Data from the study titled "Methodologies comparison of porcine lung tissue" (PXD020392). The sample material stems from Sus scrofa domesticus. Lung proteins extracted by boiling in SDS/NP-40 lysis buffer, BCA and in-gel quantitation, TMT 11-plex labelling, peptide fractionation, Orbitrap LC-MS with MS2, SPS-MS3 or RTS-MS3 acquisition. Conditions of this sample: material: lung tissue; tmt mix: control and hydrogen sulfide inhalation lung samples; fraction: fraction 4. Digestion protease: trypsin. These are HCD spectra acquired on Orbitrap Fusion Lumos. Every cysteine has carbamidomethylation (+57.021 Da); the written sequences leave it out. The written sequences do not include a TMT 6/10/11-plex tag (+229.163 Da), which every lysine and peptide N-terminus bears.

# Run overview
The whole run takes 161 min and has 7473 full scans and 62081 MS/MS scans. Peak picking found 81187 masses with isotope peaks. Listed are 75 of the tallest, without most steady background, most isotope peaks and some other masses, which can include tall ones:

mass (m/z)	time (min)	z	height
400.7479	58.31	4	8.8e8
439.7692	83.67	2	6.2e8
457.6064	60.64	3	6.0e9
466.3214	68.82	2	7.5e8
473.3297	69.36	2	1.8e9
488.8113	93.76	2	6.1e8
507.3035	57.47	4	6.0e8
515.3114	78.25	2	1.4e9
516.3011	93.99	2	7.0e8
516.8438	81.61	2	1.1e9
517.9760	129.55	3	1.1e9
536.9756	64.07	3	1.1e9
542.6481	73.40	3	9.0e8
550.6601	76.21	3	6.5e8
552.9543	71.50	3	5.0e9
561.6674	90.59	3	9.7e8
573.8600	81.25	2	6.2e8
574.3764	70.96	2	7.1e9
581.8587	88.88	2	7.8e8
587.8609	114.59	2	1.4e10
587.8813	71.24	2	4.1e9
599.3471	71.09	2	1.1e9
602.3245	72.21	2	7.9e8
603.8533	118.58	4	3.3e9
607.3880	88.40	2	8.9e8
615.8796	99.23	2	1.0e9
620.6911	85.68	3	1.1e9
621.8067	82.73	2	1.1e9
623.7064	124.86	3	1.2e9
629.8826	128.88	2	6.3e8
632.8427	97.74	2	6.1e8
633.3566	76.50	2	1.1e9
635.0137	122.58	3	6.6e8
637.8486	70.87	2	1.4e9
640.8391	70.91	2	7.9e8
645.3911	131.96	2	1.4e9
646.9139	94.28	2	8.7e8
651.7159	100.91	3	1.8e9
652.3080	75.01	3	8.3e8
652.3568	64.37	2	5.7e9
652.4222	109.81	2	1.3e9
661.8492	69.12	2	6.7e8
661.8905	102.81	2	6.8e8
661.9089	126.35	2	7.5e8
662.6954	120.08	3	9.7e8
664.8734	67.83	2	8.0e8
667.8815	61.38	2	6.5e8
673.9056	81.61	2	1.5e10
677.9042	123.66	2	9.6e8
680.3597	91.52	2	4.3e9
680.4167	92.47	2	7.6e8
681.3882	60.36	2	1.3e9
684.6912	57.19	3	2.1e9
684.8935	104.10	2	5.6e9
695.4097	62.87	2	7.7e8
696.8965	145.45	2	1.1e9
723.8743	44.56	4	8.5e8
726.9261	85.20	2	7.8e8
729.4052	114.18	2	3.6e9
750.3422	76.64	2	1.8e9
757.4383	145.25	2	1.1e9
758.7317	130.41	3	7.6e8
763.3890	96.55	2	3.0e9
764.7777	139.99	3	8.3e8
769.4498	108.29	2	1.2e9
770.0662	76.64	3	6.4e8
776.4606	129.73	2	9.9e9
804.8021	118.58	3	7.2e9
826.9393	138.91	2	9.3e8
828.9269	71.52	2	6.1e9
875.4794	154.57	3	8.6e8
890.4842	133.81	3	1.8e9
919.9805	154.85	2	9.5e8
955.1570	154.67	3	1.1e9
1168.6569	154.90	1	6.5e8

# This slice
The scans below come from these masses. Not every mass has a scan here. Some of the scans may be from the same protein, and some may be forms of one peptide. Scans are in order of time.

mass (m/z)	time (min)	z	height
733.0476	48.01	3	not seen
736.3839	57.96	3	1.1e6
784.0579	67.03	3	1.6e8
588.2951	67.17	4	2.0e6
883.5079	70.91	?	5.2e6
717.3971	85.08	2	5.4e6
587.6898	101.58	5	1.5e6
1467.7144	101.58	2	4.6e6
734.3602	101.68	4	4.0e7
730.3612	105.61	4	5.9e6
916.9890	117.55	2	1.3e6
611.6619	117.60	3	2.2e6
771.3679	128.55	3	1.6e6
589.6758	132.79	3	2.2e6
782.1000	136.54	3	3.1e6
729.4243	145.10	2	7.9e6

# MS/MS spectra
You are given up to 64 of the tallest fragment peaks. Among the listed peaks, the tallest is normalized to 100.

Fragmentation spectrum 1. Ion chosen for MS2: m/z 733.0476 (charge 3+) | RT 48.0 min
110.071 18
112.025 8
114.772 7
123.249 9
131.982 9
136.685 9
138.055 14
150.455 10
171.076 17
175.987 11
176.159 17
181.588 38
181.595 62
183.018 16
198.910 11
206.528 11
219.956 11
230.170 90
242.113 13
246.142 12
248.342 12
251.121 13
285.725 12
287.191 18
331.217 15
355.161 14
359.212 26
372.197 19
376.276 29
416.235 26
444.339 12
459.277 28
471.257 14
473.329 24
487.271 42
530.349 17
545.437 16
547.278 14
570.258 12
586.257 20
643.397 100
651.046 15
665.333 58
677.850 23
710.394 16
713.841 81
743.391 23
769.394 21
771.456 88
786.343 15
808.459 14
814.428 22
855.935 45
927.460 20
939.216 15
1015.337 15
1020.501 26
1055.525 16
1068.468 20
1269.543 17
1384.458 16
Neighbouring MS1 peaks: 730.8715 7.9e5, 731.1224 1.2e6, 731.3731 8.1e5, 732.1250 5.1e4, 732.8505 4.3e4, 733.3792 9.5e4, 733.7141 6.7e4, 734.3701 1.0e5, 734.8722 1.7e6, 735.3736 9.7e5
Likeliest peptide: EGAPGAEGSP[Oxidation]GRDGAP[Oxidation]GPK (confidence 45%); or EGAP[Oxidation]GAEGSPGRDGAP[Oxidation]GPK (confidence 25%); or anything else (confidence 30%)
Same sequence; the site is what is uncertain.
Fragment ions for the leading candidate:
230.17  intact tag
242.11  int(GAP[Oxidation])
331.22  a1
355.16  int(PGAE)
359.21  b1
376.28  y1
416.24  b2
459.28  a3
473.33  y2
487.27  b3
530.35  y3
570.26  int(P[Oxidation]GRDGA)
643.40  y4
713.84  b13++
771.46  y6
855.94  y16++

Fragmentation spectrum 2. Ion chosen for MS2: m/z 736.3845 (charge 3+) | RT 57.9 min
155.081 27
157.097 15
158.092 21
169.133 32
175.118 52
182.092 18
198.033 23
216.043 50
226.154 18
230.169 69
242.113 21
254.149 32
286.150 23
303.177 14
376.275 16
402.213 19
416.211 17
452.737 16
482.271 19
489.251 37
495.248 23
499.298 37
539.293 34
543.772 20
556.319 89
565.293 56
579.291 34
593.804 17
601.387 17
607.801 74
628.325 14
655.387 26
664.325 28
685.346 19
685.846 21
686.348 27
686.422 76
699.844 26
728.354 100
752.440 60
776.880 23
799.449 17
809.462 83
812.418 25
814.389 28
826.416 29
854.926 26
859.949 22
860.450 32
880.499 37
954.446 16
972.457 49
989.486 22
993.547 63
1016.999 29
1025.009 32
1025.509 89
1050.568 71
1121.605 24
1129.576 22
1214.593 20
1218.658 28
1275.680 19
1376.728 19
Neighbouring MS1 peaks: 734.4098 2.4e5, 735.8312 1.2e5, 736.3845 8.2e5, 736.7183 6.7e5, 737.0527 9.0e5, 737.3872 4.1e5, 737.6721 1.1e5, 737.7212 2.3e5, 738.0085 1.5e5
Likeliest peptide: SGDRGETGPAGP[Oxidation]AGPVGPVGAR (confidence 90%)
Fragment ions:
155.08  int(GP)
157.10  int(VG)
158.09  y1-NH3
175.12  y1
230.17  intact tag
242.11  int(AGP[Oxidation])
254.15  int(GPV)
286.15  y3-NH3
303.18  y3
416.21  b6++
482.27  y5-NH3
489.25  b3
495.25  b8++
499.30  y5
539.29  y6-NH3
543.77  b9++
556.32  y6
579.29  b10++
607.80  b11++
628.33  b4-NH3
655.39  y7
664.33  b12++
685.35  b5-NH3
699.84  b13++
728.35  b14++
752.44  y8
776.88  b15++
809.46  y9
814.39  b6-NH3
826.42  b16++
854.93  b17++
859.95  y19++
860.45  y19++ 13C
880.50  y10
972.46  b8-NH3
989.49  b8
993.55  y11
1050.57  y12
1121.61  y13
1214.59  b11
1218.66  y14
1275.68  y15
1376.73  y16

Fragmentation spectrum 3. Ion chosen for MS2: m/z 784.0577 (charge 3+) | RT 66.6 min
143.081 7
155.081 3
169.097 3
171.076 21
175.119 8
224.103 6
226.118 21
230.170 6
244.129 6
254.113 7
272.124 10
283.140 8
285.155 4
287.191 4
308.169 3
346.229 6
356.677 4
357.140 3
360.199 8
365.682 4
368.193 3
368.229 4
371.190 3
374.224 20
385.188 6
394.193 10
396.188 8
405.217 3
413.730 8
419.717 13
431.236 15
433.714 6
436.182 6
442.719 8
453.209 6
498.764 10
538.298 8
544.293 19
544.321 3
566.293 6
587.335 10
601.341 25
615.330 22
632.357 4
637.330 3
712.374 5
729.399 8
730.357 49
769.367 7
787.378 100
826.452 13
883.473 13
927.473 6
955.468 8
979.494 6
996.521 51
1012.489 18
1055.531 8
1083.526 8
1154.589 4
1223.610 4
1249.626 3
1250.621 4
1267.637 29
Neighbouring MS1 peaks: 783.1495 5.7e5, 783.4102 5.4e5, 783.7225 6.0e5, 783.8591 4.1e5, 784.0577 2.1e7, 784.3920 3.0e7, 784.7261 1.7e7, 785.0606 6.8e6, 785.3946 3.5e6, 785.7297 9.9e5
Likeliest peptide: GSP[Oxidation]GADGPAGAP[Oxidation]GTP[Oxidation]GPQGIAGQR (confidence 75%); or anything else (confidence 25%)
Fragment ions:
143.08  int(P[Oxidation]G-CO)
155.08  int(GP)
169.10  int(PA)
171.08  int(P[Oxidation]G)
175.12  y1
226.12  int(PQ)
230.17  intact tag
254.11  int(P[Oxidation]GT-H2O)
272.12  int(P[Oxidation]GT)
283.14  int(GPQ)
287.19  b1
346.23  a2
357.14  int(P[Oxidation]GAD)
360.20  y3
374.22  b2
396.19  int(P[Oxidation]GPQ)
405.22  y8-NH3++
413.73  y8++
431.24  y4
453.21  int(P[Oxidation]GPQG)
498.76  y10++
544.29  b4
544.32  y5
566.29  int(P[Oxidation]GPQGI)
587.34  a5
601.34  y6
615.33  b5
712.37  y7-NH3
729.40  y7
730.36  b6
769.37  b7-H2O
787.38  b7
826.45  y8
883.47  y9
927.47  a9
955.47  b9
979.49  y10-NH3
996.52  y10
1012.49  b10
1055.53  a11
1083.53  b11
1154.59  y12
1249.63  y13-H2O
1250.62  y13-NH3
1267.64  y13

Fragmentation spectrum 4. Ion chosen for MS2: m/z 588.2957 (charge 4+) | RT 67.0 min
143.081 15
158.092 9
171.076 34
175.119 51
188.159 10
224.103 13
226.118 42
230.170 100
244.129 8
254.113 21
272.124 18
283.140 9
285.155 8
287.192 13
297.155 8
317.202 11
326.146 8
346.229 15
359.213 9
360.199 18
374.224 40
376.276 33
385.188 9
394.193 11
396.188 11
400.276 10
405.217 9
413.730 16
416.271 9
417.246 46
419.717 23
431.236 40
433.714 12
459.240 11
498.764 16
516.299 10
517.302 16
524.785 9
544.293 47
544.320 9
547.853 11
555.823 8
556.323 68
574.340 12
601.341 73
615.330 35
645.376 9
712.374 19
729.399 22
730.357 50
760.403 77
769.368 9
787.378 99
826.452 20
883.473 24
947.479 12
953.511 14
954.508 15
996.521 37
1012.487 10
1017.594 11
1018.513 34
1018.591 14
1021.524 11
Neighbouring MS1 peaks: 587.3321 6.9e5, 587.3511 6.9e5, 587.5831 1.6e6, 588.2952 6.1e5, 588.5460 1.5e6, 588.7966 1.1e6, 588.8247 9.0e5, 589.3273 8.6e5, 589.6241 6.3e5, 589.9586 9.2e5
Likeliest peptide: GSP[Oxidation]GADGPAGAP[Oxidation]GTP[Oxidation]GPQGIAGQR (confidence 70%); or anything else (confidence 30%)
Fragment ions:
143.08  int(P[Oxidation]G-CO)
158.09  y1-NH3
171.08  int(P[Oxidation]G)
175.12  y1
226.12  int(PQ)
230.17  intact tag
254.11  int(P[Oxidation]GT-H2O)
272.12  int(P[Oxidation]GT)
283.14  int(GPQ)
287.19  b1
297.16  int(PAGA)
346.23  a2
360.20  y3
374.22  b2
396.19  int(P[Oxidation]GPQ)
405.22  y8-NH3++
413.73  y8++
431.24  y4
498.76  y10++
516.30  a4
544.29  b4
544.32  y5
601.34  y6
615.33  b5
712.37  y7-NH3
729.40  y7
730.36  b6
769.37  b7-H2O
787.38  b7
826.45  y8
883.47  y9
996.52  y10
1012.49  b10

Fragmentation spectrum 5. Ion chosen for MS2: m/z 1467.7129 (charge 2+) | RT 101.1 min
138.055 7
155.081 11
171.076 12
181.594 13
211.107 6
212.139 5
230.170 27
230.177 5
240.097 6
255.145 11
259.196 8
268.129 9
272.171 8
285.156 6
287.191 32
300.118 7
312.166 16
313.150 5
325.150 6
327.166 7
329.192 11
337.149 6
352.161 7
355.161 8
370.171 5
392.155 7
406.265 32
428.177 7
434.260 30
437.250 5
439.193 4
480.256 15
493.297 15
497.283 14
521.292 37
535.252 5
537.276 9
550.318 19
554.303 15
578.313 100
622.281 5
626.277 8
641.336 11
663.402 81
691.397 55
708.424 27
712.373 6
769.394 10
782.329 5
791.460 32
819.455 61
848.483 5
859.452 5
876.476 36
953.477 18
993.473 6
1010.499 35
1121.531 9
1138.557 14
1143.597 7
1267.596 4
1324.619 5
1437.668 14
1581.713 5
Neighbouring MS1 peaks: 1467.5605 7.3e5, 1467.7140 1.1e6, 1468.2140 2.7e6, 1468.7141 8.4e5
Likeliest peptide: GFSGLQGPP[Oxidation]GPP[Oxidation]GSP[Oxidation]GEQGPSGASGPAGPR (confidence 65%); or anything else (confidence 35%)
Fragment ions:
155.08  int(GP)
171.08  int(P[Oxidation]G)
211.11  int(PP[Oxidation])
230.17  intact tag
255.15  y2-NH3
259.20  a1
268.13  int(GPP[Oxidation])
272.17  y2
287.19  b1
300.12  int(P[Oxidation]GE)
312.17  y3-NH3
313.15  int(PSGA)
325.15  int(GPP[Oxidation]G)
329.19  y3
355.16  int(PP[Oxidation]GS)
370.17  int(QGPS)
406.27  a2
428.18  int(P[Oxidation]GEQ)
434.26  b2
480.26  y5-NH3
493.30  a3
497.28  y5
521.29  b3
535.25  int(PP[Oxidation]GPP[Oxidation]G)
537.28  y6-NH3
550.32  a4
554.30  y6
578.31  b4
641.34  y7
663.40  a5
691.40  b5
712.37  y8
769.39  y9
791.46  a6
819.46  b6
848.48  a7
859.45  b7-NH3
876.48  b7
953.48  y11
993.47  y12-NH3
1010.50  y12
1121.53  y13-NH3
1138.56  y13
1143.60  b10
1267.60  y14
1324.62  y15
1437.67  y16
1581.71  y18

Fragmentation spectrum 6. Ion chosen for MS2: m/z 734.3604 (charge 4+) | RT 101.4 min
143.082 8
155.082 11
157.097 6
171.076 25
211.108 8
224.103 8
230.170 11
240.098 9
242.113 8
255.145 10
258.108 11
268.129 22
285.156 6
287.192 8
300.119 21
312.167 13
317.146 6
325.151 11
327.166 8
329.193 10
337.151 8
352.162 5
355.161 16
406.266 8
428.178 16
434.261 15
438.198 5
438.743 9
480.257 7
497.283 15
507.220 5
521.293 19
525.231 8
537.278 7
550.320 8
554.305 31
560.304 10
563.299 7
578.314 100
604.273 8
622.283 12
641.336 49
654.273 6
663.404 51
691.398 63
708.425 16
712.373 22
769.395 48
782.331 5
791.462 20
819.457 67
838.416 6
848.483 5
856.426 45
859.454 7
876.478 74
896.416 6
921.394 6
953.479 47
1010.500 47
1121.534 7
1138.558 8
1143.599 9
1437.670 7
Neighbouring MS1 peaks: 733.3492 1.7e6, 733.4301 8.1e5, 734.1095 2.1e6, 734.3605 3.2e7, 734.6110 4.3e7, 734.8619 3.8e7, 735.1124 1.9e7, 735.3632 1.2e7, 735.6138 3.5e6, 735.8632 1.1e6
Likeliest peptide: GFSGLQGPP[Oxidation]GPP[Oxidation]GSP[Oxidation]GEQGPSGASGPAGPR (confidence 65%); or anything else (confidence 35%)
Fragment ions:
143.08  int(P[Oxidation]G-CO)
155.08  int(GP)
171.08  int(P[Oxidation]G)
211.11  int(PP[Oxidation])
224.10  int(GPS-H2O)
230.17  intact tag
240.10  int(EQ-H2O)
242.11  int(GPS)
255.15  y2-NH3
258.11  int(EQ)
268.13  int(GPP[Oxidation])
287.19  b1
300.12  int(P[Oxidation]GE)
312.17  y3-NH3
325.15  int(GPP[Oxidation]G)
329.19  y3
355.16  int(PP[Oxidation]GS)
406.27  a2
428.18  int(P[Oxidation]GEQ)
434.26  b2
438.20  int(P[Oxidation]GPP[Oxidation]G)
480.26  y5-NH3
497.28  y5
521.29  b3
525.23  int(P[Oxidation]GPP[Oxidation]GS)
537.28  y6-NH3
550.32  a4
554.31  y6
560.30  b4-H2O
578.31  b4
641.34  y7
663.40  a5
691.40  b5
712.37  y8
769.40  y9
791.46  a6
819.46  b6
838.42  y10-H2O
848.48  a7
856.43  y10
859.45  b7-NH3
876.48  b7
896.42  y20++
953.48  y11
1010.50  y12
1121.53  y13-NH3
1138.56  y13
1143.60  b10
1437.67  y16

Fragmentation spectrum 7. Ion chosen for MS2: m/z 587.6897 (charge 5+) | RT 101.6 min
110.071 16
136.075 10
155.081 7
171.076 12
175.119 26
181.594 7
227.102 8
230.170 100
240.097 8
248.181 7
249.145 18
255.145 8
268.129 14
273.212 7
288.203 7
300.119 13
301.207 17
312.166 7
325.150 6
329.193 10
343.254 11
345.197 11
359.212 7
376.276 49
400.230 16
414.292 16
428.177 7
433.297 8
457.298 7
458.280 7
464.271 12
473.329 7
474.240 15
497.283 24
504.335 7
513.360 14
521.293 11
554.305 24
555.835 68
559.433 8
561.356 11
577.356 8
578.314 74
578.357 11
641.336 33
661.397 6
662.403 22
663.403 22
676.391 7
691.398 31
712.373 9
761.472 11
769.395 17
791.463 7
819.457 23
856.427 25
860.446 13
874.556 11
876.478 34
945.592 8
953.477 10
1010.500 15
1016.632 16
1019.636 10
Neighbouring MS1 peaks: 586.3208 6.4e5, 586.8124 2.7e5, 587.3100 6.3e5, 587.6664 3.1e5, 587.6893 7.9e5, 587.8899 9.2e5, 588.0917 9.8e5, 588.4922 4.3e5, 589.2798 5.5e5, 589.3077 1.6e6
Likeliest peptide: GFSGLQGPP[Oxidation]GPP[Oxidation]GSP[Oxidation]GEQGPSGASGPAGPR (confidence 50%); or anything else (confidence 50%)
Fragment ions:
175.12  y1
230.17  intact tag
249.15  y5++
255.15  y2-NH3
268.13  int(GPP[Oxidation])
300.12  int(P[Oxidation]GE)
312.17  y3-NH3
325.15  int(GPP[Oxidation]G)
329.19  y3
400.23  y4
428.18  int(P[Oxidation]GEQ)
497.28  y5
521.29  b3
554.31  y6
578.31  b4
641.34  y7
663.40  a5
691.40  b5
712.37  y8
769.40  y9
791.46  a6
819.46  b6
856.43  y10
876.48  b7
953.48  y11
1010.50  y12

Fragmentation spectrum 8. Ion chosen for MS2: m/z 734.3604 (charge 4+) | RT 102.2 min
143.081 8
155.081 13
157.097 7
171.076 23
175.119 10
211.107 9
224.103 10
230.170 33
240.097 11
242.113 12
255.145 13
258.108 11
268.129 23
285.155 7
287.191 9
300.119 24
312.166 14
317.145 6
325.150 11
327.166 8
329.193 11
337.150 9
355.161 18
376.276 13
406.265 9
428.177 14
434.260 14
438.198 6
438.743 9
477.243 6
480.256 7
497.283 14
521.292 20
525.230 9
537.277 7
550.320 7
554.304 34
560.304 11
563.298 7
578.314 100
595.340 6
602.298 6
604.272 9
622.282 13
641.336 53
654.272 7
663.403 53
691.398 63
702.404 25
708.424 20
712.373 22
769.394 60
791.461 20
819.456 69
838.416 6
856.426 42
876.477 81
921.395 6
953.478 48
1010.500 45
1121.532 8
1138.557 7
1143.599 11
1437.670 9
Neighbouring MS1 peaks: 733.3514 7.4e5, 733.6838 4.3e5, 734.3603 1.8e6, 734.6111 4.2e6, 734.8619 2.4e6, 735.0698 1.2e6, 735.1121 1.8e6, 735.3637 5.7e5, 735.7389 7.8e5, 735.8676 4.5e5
Likeliest peptide: GFSGLQGPP[Oxidation]GPP[Oxidation]GSP[Oxidation]GEQGPSGASGPAGPR (confidence 65%); or anything else (confidence 35%)
Fragment ions:
143.08  int(P[Oxidation]G-CO)
155.08  int(GP)
171.08  int(P[Oxidation]G)
175.12  y1
211.11  int(PP[Oxidation])
224.10  int(GPS-H2O)
230.17  intact tag
240.10  int(EQ-H2O)
242.11  int(GPS)
255.15  y2-NH3
258.11  int(EQ)
268.13  int(GPP[Oxidation])
287.19  b1
300.12  int(P[Oxidation]GE)
312.17  y3-NH3
325.15  int(GPP[Oxidation]G)
329.19  y3
355.16  int(PP[Oxidation]GS)
406.27  a2
428.18  int(P[Oxidation]GEQ)
434.26  b2
438.20  int(P[Oxidation]GPP[Oxidation]G)
477.24  y11++
480.26  y5-NH3
497.28  y5
521.29  b3
525.23  int(P[Oxidation]GPP[Oxidation]GS)
537.28  y6-NH3
550.32  a4
554.30  y6
560.30  b4-H2O
578.31  b4
641.34  y7
663.40  a5
691.40  b5
712.37  y8
769.39  y9
791.46  a6
819.46  b6
838.42  y10-H2O
856.43  y10
876.48  b7
953.48  y11
1010.50  y12
1121.53  y13-NH3
1138.56  y13
1143.60  b10
1437.67  y16

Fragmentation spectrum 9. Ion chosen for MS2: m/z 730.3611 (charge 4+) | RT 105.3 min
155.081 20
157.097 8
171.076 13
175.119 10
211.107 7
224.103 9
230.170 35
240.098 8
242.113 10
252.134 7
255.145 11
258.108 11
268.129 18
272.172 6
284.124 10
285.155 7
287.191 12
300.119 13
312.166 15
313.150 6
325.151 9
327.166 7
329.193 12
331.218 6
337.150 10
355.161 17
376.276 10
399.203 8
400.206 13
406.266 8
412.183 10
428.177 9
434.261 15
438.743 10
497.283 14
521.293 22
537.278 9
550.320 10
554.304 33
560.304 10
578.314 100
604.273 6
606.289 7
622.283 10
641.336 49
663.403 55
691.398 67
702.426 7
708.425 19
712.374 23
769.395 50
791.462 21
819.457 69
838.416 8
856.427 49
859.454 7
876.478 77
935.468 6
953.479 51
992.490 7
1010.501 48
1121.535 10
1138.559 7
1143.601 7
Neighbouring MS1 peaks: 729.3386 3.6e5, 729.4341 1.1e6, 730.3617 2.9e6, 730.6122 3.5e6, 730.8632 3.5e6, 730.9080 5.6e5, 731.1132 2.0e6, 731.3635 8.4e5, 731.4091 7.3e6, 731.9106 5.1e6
Likeliest peptide: GFSGLQGPP[Oxidation]GPPGSP[Oxidation]GEQGPSGASGPAGPR (confidence 30%); or GFSGLQGPP[Oxidation]GPP[Oxidation]GSPGEQGPSGASGPAGPR (confidence 30%); or anything else (confidence 40%)
Same sequence; the site is what is uncertain.
Fragment ions for the leading candidate:
155.08  int(GP)
171.08  int(P[Oxidation]G)
175.12  y1
211.11  int(PP[Oxidation])
224.10  int(PGS-H2O)
230.17  intact tag
240.10  int(EQ-H2O)
242.11  int(PGS)
252.13  int(GPP)
255.15  y2-NH3
258.11  int(EQ)
268.13  int(GPP[Oxidation])
272.17  y2
287.19  b1
300.12  int(P[Oxidation]GE)
312.17  y3-NH3
313.15  int(PSGA)
325.15  int(GPP[Oxidation]G)
329.19  y3
355.16  int(PGSP[Oxidation])
406.27  a2
412.18  int(EQGP)
428.18  int(P[Oxidation]GEQ)
434.26  b2
497.28  y5
521.29  b3
537.28  y6-NH3
550.32  a4
554.30  y6
560.30  b4-H2O
578.31  b4
641.34  y7
663.40  a5
691.40  b5
712.37  y8
769.40  y9
791.46  a6
819.46  b6
838.42  y10-H2O
856.43  y10
859.45  b7-NH3
876.48  b7
935.47  y11-H2O
953.48  y11
992.49  y12-H2O
1010.50  y12
1121.54  y13-NH3
1138.56  y13
1143.60  b10

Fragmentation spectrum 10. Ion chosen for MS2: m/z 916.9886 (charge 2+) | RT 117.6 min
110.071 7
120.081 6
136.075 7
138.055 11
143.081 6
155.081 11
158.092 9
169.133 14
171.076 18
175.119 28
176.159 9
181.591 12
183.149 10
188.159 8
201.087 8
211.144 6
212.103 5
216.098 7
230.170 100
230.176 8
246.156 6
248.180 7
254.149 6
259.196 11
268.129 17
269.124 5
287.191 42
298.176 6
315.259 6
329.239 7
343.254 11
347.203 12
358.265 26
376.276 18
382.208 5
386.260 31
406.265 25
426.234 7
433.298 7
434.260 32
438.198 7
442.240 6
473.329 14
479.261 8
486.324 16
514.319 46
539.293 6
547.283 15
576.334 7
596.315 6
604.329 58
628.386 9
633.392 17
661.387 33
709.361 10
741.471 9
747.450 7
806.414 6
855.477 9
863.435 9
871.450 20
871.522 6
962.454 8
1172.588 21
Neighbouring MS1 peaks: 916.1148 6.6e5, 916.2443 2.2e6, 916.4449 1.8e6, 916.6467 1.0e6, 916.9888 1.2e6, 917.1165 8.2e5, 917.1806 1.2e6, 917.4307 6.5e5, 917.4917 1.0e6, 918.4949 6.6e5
Likeliest peptide: GVQFPLSQAEAETAR (confidence 99%)
Fragment ions:
120.08  imm F
158.09  y1-NH3
175.12  y1
230.17  intact tag
246.16  y2
259.20  a1
287.19  b1
298.18  int(PLS)
347.20  y3
358.27  a2
386.26  b2
426.23  int(PLSQ)
486.32  a3
514.32  b3
547.28  y5
633.39  a4
661.39  b4
871.52  b6
962.45  y9
1172.59  y11

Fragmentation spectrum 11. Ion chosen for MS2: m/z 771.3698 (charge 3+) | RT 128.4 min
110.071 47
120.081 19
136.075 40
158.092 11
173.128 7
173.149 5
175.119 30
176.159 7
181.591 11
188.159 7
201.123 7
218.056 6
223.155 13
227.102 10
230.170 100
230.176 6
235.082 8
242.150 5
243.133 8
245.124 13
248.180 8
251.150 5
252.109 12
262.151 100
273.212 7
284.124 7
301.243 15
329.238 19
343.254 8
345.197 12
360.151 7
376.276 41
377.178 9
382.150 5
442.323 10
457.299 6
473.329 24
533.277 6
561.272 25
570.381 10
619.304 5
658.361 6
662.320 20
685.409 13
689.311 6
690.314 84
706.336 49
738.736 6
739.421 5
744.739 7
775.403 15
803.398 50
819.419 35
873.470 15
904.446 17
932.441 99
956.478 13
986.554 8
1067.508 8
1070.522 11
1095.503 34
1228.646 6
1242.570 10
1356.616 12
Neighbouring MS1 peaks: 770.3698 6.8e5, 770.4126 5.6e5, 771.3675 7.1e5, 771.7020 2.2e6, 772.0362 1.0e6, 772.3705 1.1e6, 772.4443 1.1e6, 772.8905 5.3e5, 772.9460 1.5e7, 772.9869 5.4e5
Likeliest peptide: DSEELEYFNHISIEDSR (confidence 99%)
Fragment ions:
110.07  imm H
120.08  imm F
136.08  imm Y
158.09  y1-NH3
173.13  int(IS-CO)
175.12  y1
201.12  int(IS)
223.16  int(HI-CO)
230.17  intact tag
243.13  int(EL)
245.12  y2-NH3
251.15  int(HI)
252.11  int(NH)
262.15  y2
345.20  b1
360.15  y3-NH3
377.18  y3
533.28  a3
561.27  b3
619.30  y5
662.32  a4
689.31  y6-NH3
690.31  b4
706.34  y6
775.40  a5
803.40  b5
819.42  y7
904.45  a6
932.44  b6
956.48  y8
1067.51  a7
1070.52  y9
1095.50  b7
1242.57  b8
1356.62  b9

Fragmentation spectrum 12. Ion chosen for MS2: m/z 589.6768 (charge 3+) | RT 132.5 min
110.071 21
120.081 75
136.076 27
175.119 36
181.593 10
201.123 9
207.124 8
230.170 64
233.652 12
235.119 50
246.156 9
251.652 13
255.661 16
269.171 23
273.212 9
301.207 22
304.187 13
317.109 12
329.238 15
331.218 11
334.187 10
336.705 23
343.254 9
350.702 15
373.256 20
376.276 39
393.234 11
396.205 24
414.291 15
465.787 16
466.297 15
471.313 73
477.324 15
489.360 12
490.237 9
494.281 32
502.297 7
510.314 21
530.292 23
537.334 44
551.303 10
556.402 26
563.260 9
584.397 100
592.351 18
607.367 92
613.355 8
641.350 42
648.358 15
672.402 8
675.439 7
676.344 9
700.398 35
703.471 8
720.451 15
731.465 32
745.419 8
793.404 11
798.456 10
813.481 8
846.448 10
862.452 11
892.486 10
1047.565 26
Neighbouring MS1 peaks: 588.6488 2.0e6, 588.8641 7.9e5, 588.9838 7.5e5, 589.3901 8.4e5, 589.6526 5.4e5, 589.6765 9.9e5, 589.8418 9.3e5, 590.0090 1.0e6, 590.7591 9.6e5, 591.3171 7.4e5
Likeliest peptide: ALGLFSNDIPHVVR (confidence 99%)
Fragment ions:
110.07  imm H
120.08  imm F
175.12  y1
207.12  int(PH-CO)
230.17  intact tag
235.12  int(PH)
255.66  y4++
273.21  a1
301.21  b1
304.19  y5++
317.11  int(SND)
334.19  int(PHV)
373.26  y3
414.29  b2
471.31  b3
510.31  y4
556.40  a4
584.40  b4
607.37  y5
703.47  a5
720.45  y6
731.47  b5
1047.57  b8

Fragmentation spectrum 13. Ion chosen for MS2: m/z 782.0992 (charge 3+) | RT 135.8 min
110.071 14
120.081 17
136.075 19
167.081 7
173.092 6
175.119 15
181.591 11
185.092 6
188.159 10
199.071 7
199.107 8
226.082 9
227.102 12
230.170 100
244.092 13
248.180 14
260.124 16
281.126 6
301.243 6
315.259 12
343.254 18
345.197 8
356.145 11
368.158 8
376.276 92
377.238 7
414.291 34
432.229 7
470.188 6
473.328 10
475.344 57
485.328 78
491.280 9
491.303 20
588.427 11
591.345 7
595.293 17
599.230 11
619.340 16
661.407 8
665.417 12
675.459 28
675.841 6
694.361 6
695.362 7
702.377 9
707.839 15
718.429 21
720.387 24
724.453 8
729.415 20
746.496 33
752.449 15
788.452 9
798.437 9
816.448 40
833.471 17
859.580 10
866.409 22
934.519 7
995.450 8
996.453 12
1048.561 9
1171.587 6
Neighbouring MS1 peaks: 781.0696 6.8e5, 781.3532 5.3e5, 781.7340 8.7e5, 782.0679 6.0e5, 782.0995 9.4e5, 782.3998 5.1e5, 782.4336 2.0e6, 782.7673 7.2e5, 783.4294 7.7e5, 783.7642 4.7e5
Likeliest peptide: IAAPM[Oxidation]SPEENEAIASIVK (confidence 99%)
Fragment ions:
167.08  int(SP-H2O)
185.09  int(SP)
199.11  int(PE-CO)
226.08  int(EN-H2O)
227.10  int(PE)
230.17  intact tag
244.09  int(EN)
315.26  a1
343.25  b1
356.15  int(PEE)
376.28  y1
414.29  b2
470.19  int(PEEN)
475.34  y2
485.33  b3
588.43  y3
599.23  int(PEENE)
665.42  b5-CH4SO
675.46  y4
729.42  b5
746.50  y5
752.45  b6-CH4SO
788.45  a6
798.44  b6-H2O
816.45  b6
859.58  y6
1171.59  b9

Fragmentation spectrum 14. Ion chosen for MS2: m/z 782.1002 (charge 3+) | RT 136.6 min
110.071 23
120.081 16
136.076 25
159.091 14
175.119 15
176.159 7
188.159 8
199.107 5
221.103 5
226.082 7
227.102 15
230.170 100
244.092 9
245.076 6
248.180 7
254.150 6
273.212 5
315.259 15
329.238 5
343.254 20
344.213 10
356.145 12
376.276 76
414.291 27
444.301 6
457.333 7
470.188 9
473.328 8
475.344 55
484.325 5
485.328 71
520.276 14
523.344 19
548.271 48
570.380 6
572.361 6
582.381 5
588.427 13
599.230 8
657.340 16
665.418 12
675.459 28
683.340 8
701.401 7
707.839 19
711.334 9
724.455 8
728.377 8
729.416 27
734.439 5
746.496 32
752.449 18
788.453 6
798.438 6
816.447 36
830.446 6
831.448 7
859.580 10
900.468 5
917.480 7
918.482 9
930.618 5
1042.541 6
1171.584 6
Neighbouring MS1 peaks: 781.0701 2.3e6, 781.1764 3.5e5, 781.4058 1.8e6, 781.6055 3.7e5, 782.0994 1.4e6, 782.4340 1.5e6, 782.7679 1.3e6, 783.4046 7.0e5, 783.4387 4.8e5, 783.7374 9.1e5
The same precursor as scan 13. Shared peaks include scan 13's b6, b9, y1, y2, y3, y4, y5 and y6.
Likeliest peptide: IAAPM[Oxidation]SPEENEAIASIVK (confidence 99%)
Fragment ions:
199.11  int(PE-CO)
226.08  int(EN-H2O)
227.10  int(PE)
230.17  intact tag
244.09  int(EN)
315.26  a1
343.25  b1
356.15  int(PEE)
376.28  y1
414.29  b2
457.33  a3
470.19  int(PEEN)
475.34  y2
485.33  b3
582.38  b4
588.43  y3
599.23  int(PEENE)
665.42  b5-CH4SO
675.46  y4
729.42  b5
746.50  y5
752.45  b6-CH4SO
788.45  a6
798.44  b6-H2O
816.45  b6
859.58  y6
930.62  y7
1042.54  b8
1171.58  b9
Another precursor seems to contribute: LTQEESFSVWDEHFK/3 at m/z 780.74, with b2 444.30, y2 523.34, b3 572.36, b4 701.40, b5 830.45, b6 917.48

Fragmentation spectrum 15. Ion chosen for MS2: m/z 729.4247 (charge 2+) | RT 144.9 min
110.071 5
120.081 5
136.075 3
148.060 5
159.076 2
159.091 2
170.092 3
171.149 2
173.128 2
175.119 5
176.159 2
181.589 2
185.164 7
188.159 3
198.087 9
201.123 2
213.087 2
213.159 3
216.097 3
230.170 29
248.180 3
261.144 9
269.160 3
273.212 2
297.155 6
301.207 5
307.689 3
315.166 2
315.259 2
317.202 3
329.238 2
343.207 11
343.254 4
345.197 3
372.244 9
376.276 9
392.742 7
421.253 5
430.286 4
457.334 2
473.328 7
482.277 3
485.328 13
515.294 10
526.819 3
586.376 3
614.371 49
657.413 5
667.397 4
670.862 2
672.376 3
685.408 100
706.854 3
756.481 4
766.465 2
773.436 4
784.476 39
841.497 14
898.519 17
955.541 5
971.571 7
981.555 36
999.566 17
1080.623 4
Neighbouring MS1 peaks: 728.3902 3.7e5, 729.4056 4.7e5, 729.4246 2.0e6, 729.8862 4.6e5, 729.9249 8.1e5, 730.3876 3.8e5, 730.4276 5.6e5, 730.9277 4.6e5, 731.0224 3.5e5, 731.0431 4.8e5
Likeliest peptide: AALEAVGGTVVLE (confidence 99%)
Fragment ions:
148.06  y1
159.08  int(GT)
173.13  int(TV-CO)
185.16  int(VL-CO)
198.09  int(GGT-H2O)
201.12  int(TV)
213.16  int(VL)
216.10  int(GGT)
230.17  intact tag
261.14  y2
273.21  a1
301.21  b1
315.17  int(VGGT)
372.24  b2
457.33  a3
485.33  b3
586.38  a4
614.37  b4
657.41  a5
667.40  b5-H2O
685.41  b5
756.48  a6
766.47  b6-H2O
773.44  y8
784.48  b6
841.50  b7
898.52  b8
971.57  a9
981.56  b9-H2O
999.57  b9
1080.62  b10-H2O

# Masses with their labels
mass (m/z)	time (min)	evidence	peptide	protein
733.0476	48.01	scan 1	EGAPGAEGSP[Oxidation]GRDGAP[Oxidation]GPK (only a guess)	COL1A1, if the peptide is right
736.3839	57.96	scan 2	SGDRGETGPAGP[Oxidation]AGPVGPVGAR	COL1A1
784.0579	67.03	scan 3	GSP[Oxidation]GADGPAGAP[Oxidation]GTP[Oxidation]GPQGIAGQR (uncertain)	COL1A1, if the peptide is right
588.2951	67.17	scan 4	GSP[Oxidation]GADGPAGAP[Oxidation]GTP[Oxidation]GPQGIAGQR (uncertain)	COL1A1, if the peptide is right
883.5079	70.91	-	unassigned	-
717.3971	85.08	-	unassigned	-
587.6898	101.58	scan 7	GFSGLQGPP[Oxidation]GPP[Oxidation]GSP[Oxidation]GEQGPSGASGPAGPR (uncertain)	COL1A1, if the peptide is right
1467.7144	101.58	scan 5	GFSGLQGPP[Oxidation]GPP[Oxidation]GSP[Oxidation]GEQGPSGASGPAGPR (uncertain)	COL1A1, if the peptide is right
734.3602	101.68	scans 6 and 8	GFSGLQGPP[Oxidation]GPP[Oxidation]GSP[Oxidation]GEQGPSGASGPAGPR (uncertain)	COL1A1, if the peptide is right
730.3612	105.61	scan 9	GFSGLQGPP[Oxidation]GPPGSP[Oxidation]GEQGPSGASGPAGPR (only a guess)	COL1A1, if the peptide is right
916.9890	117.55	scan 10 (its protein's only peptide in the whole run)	GVQFPLSQAEAETAR	TOM1L1 (rests on one peptide)
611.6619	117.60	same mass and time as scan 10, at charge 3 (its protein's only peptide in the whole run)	GVQFPLSQAEAETAR	TOM1L1 (rests on one peptide)
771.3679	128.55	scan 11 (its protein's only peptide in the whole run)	DSEELEYFNHISIEDSR	DGCR8 (rests on one peptide)
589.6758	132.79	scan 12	ALGLFSNDIPHVVR	WDR36
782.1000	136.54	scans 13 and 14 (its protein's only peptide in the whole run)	IAAPM[Oxidation]SPEENEAIASIVK	SFTPA (rests on one peptide)
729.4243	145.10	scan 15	AALEAVGGTVVLE	Large ribosomal subunit protein bL12m (A0A8D0SYT6)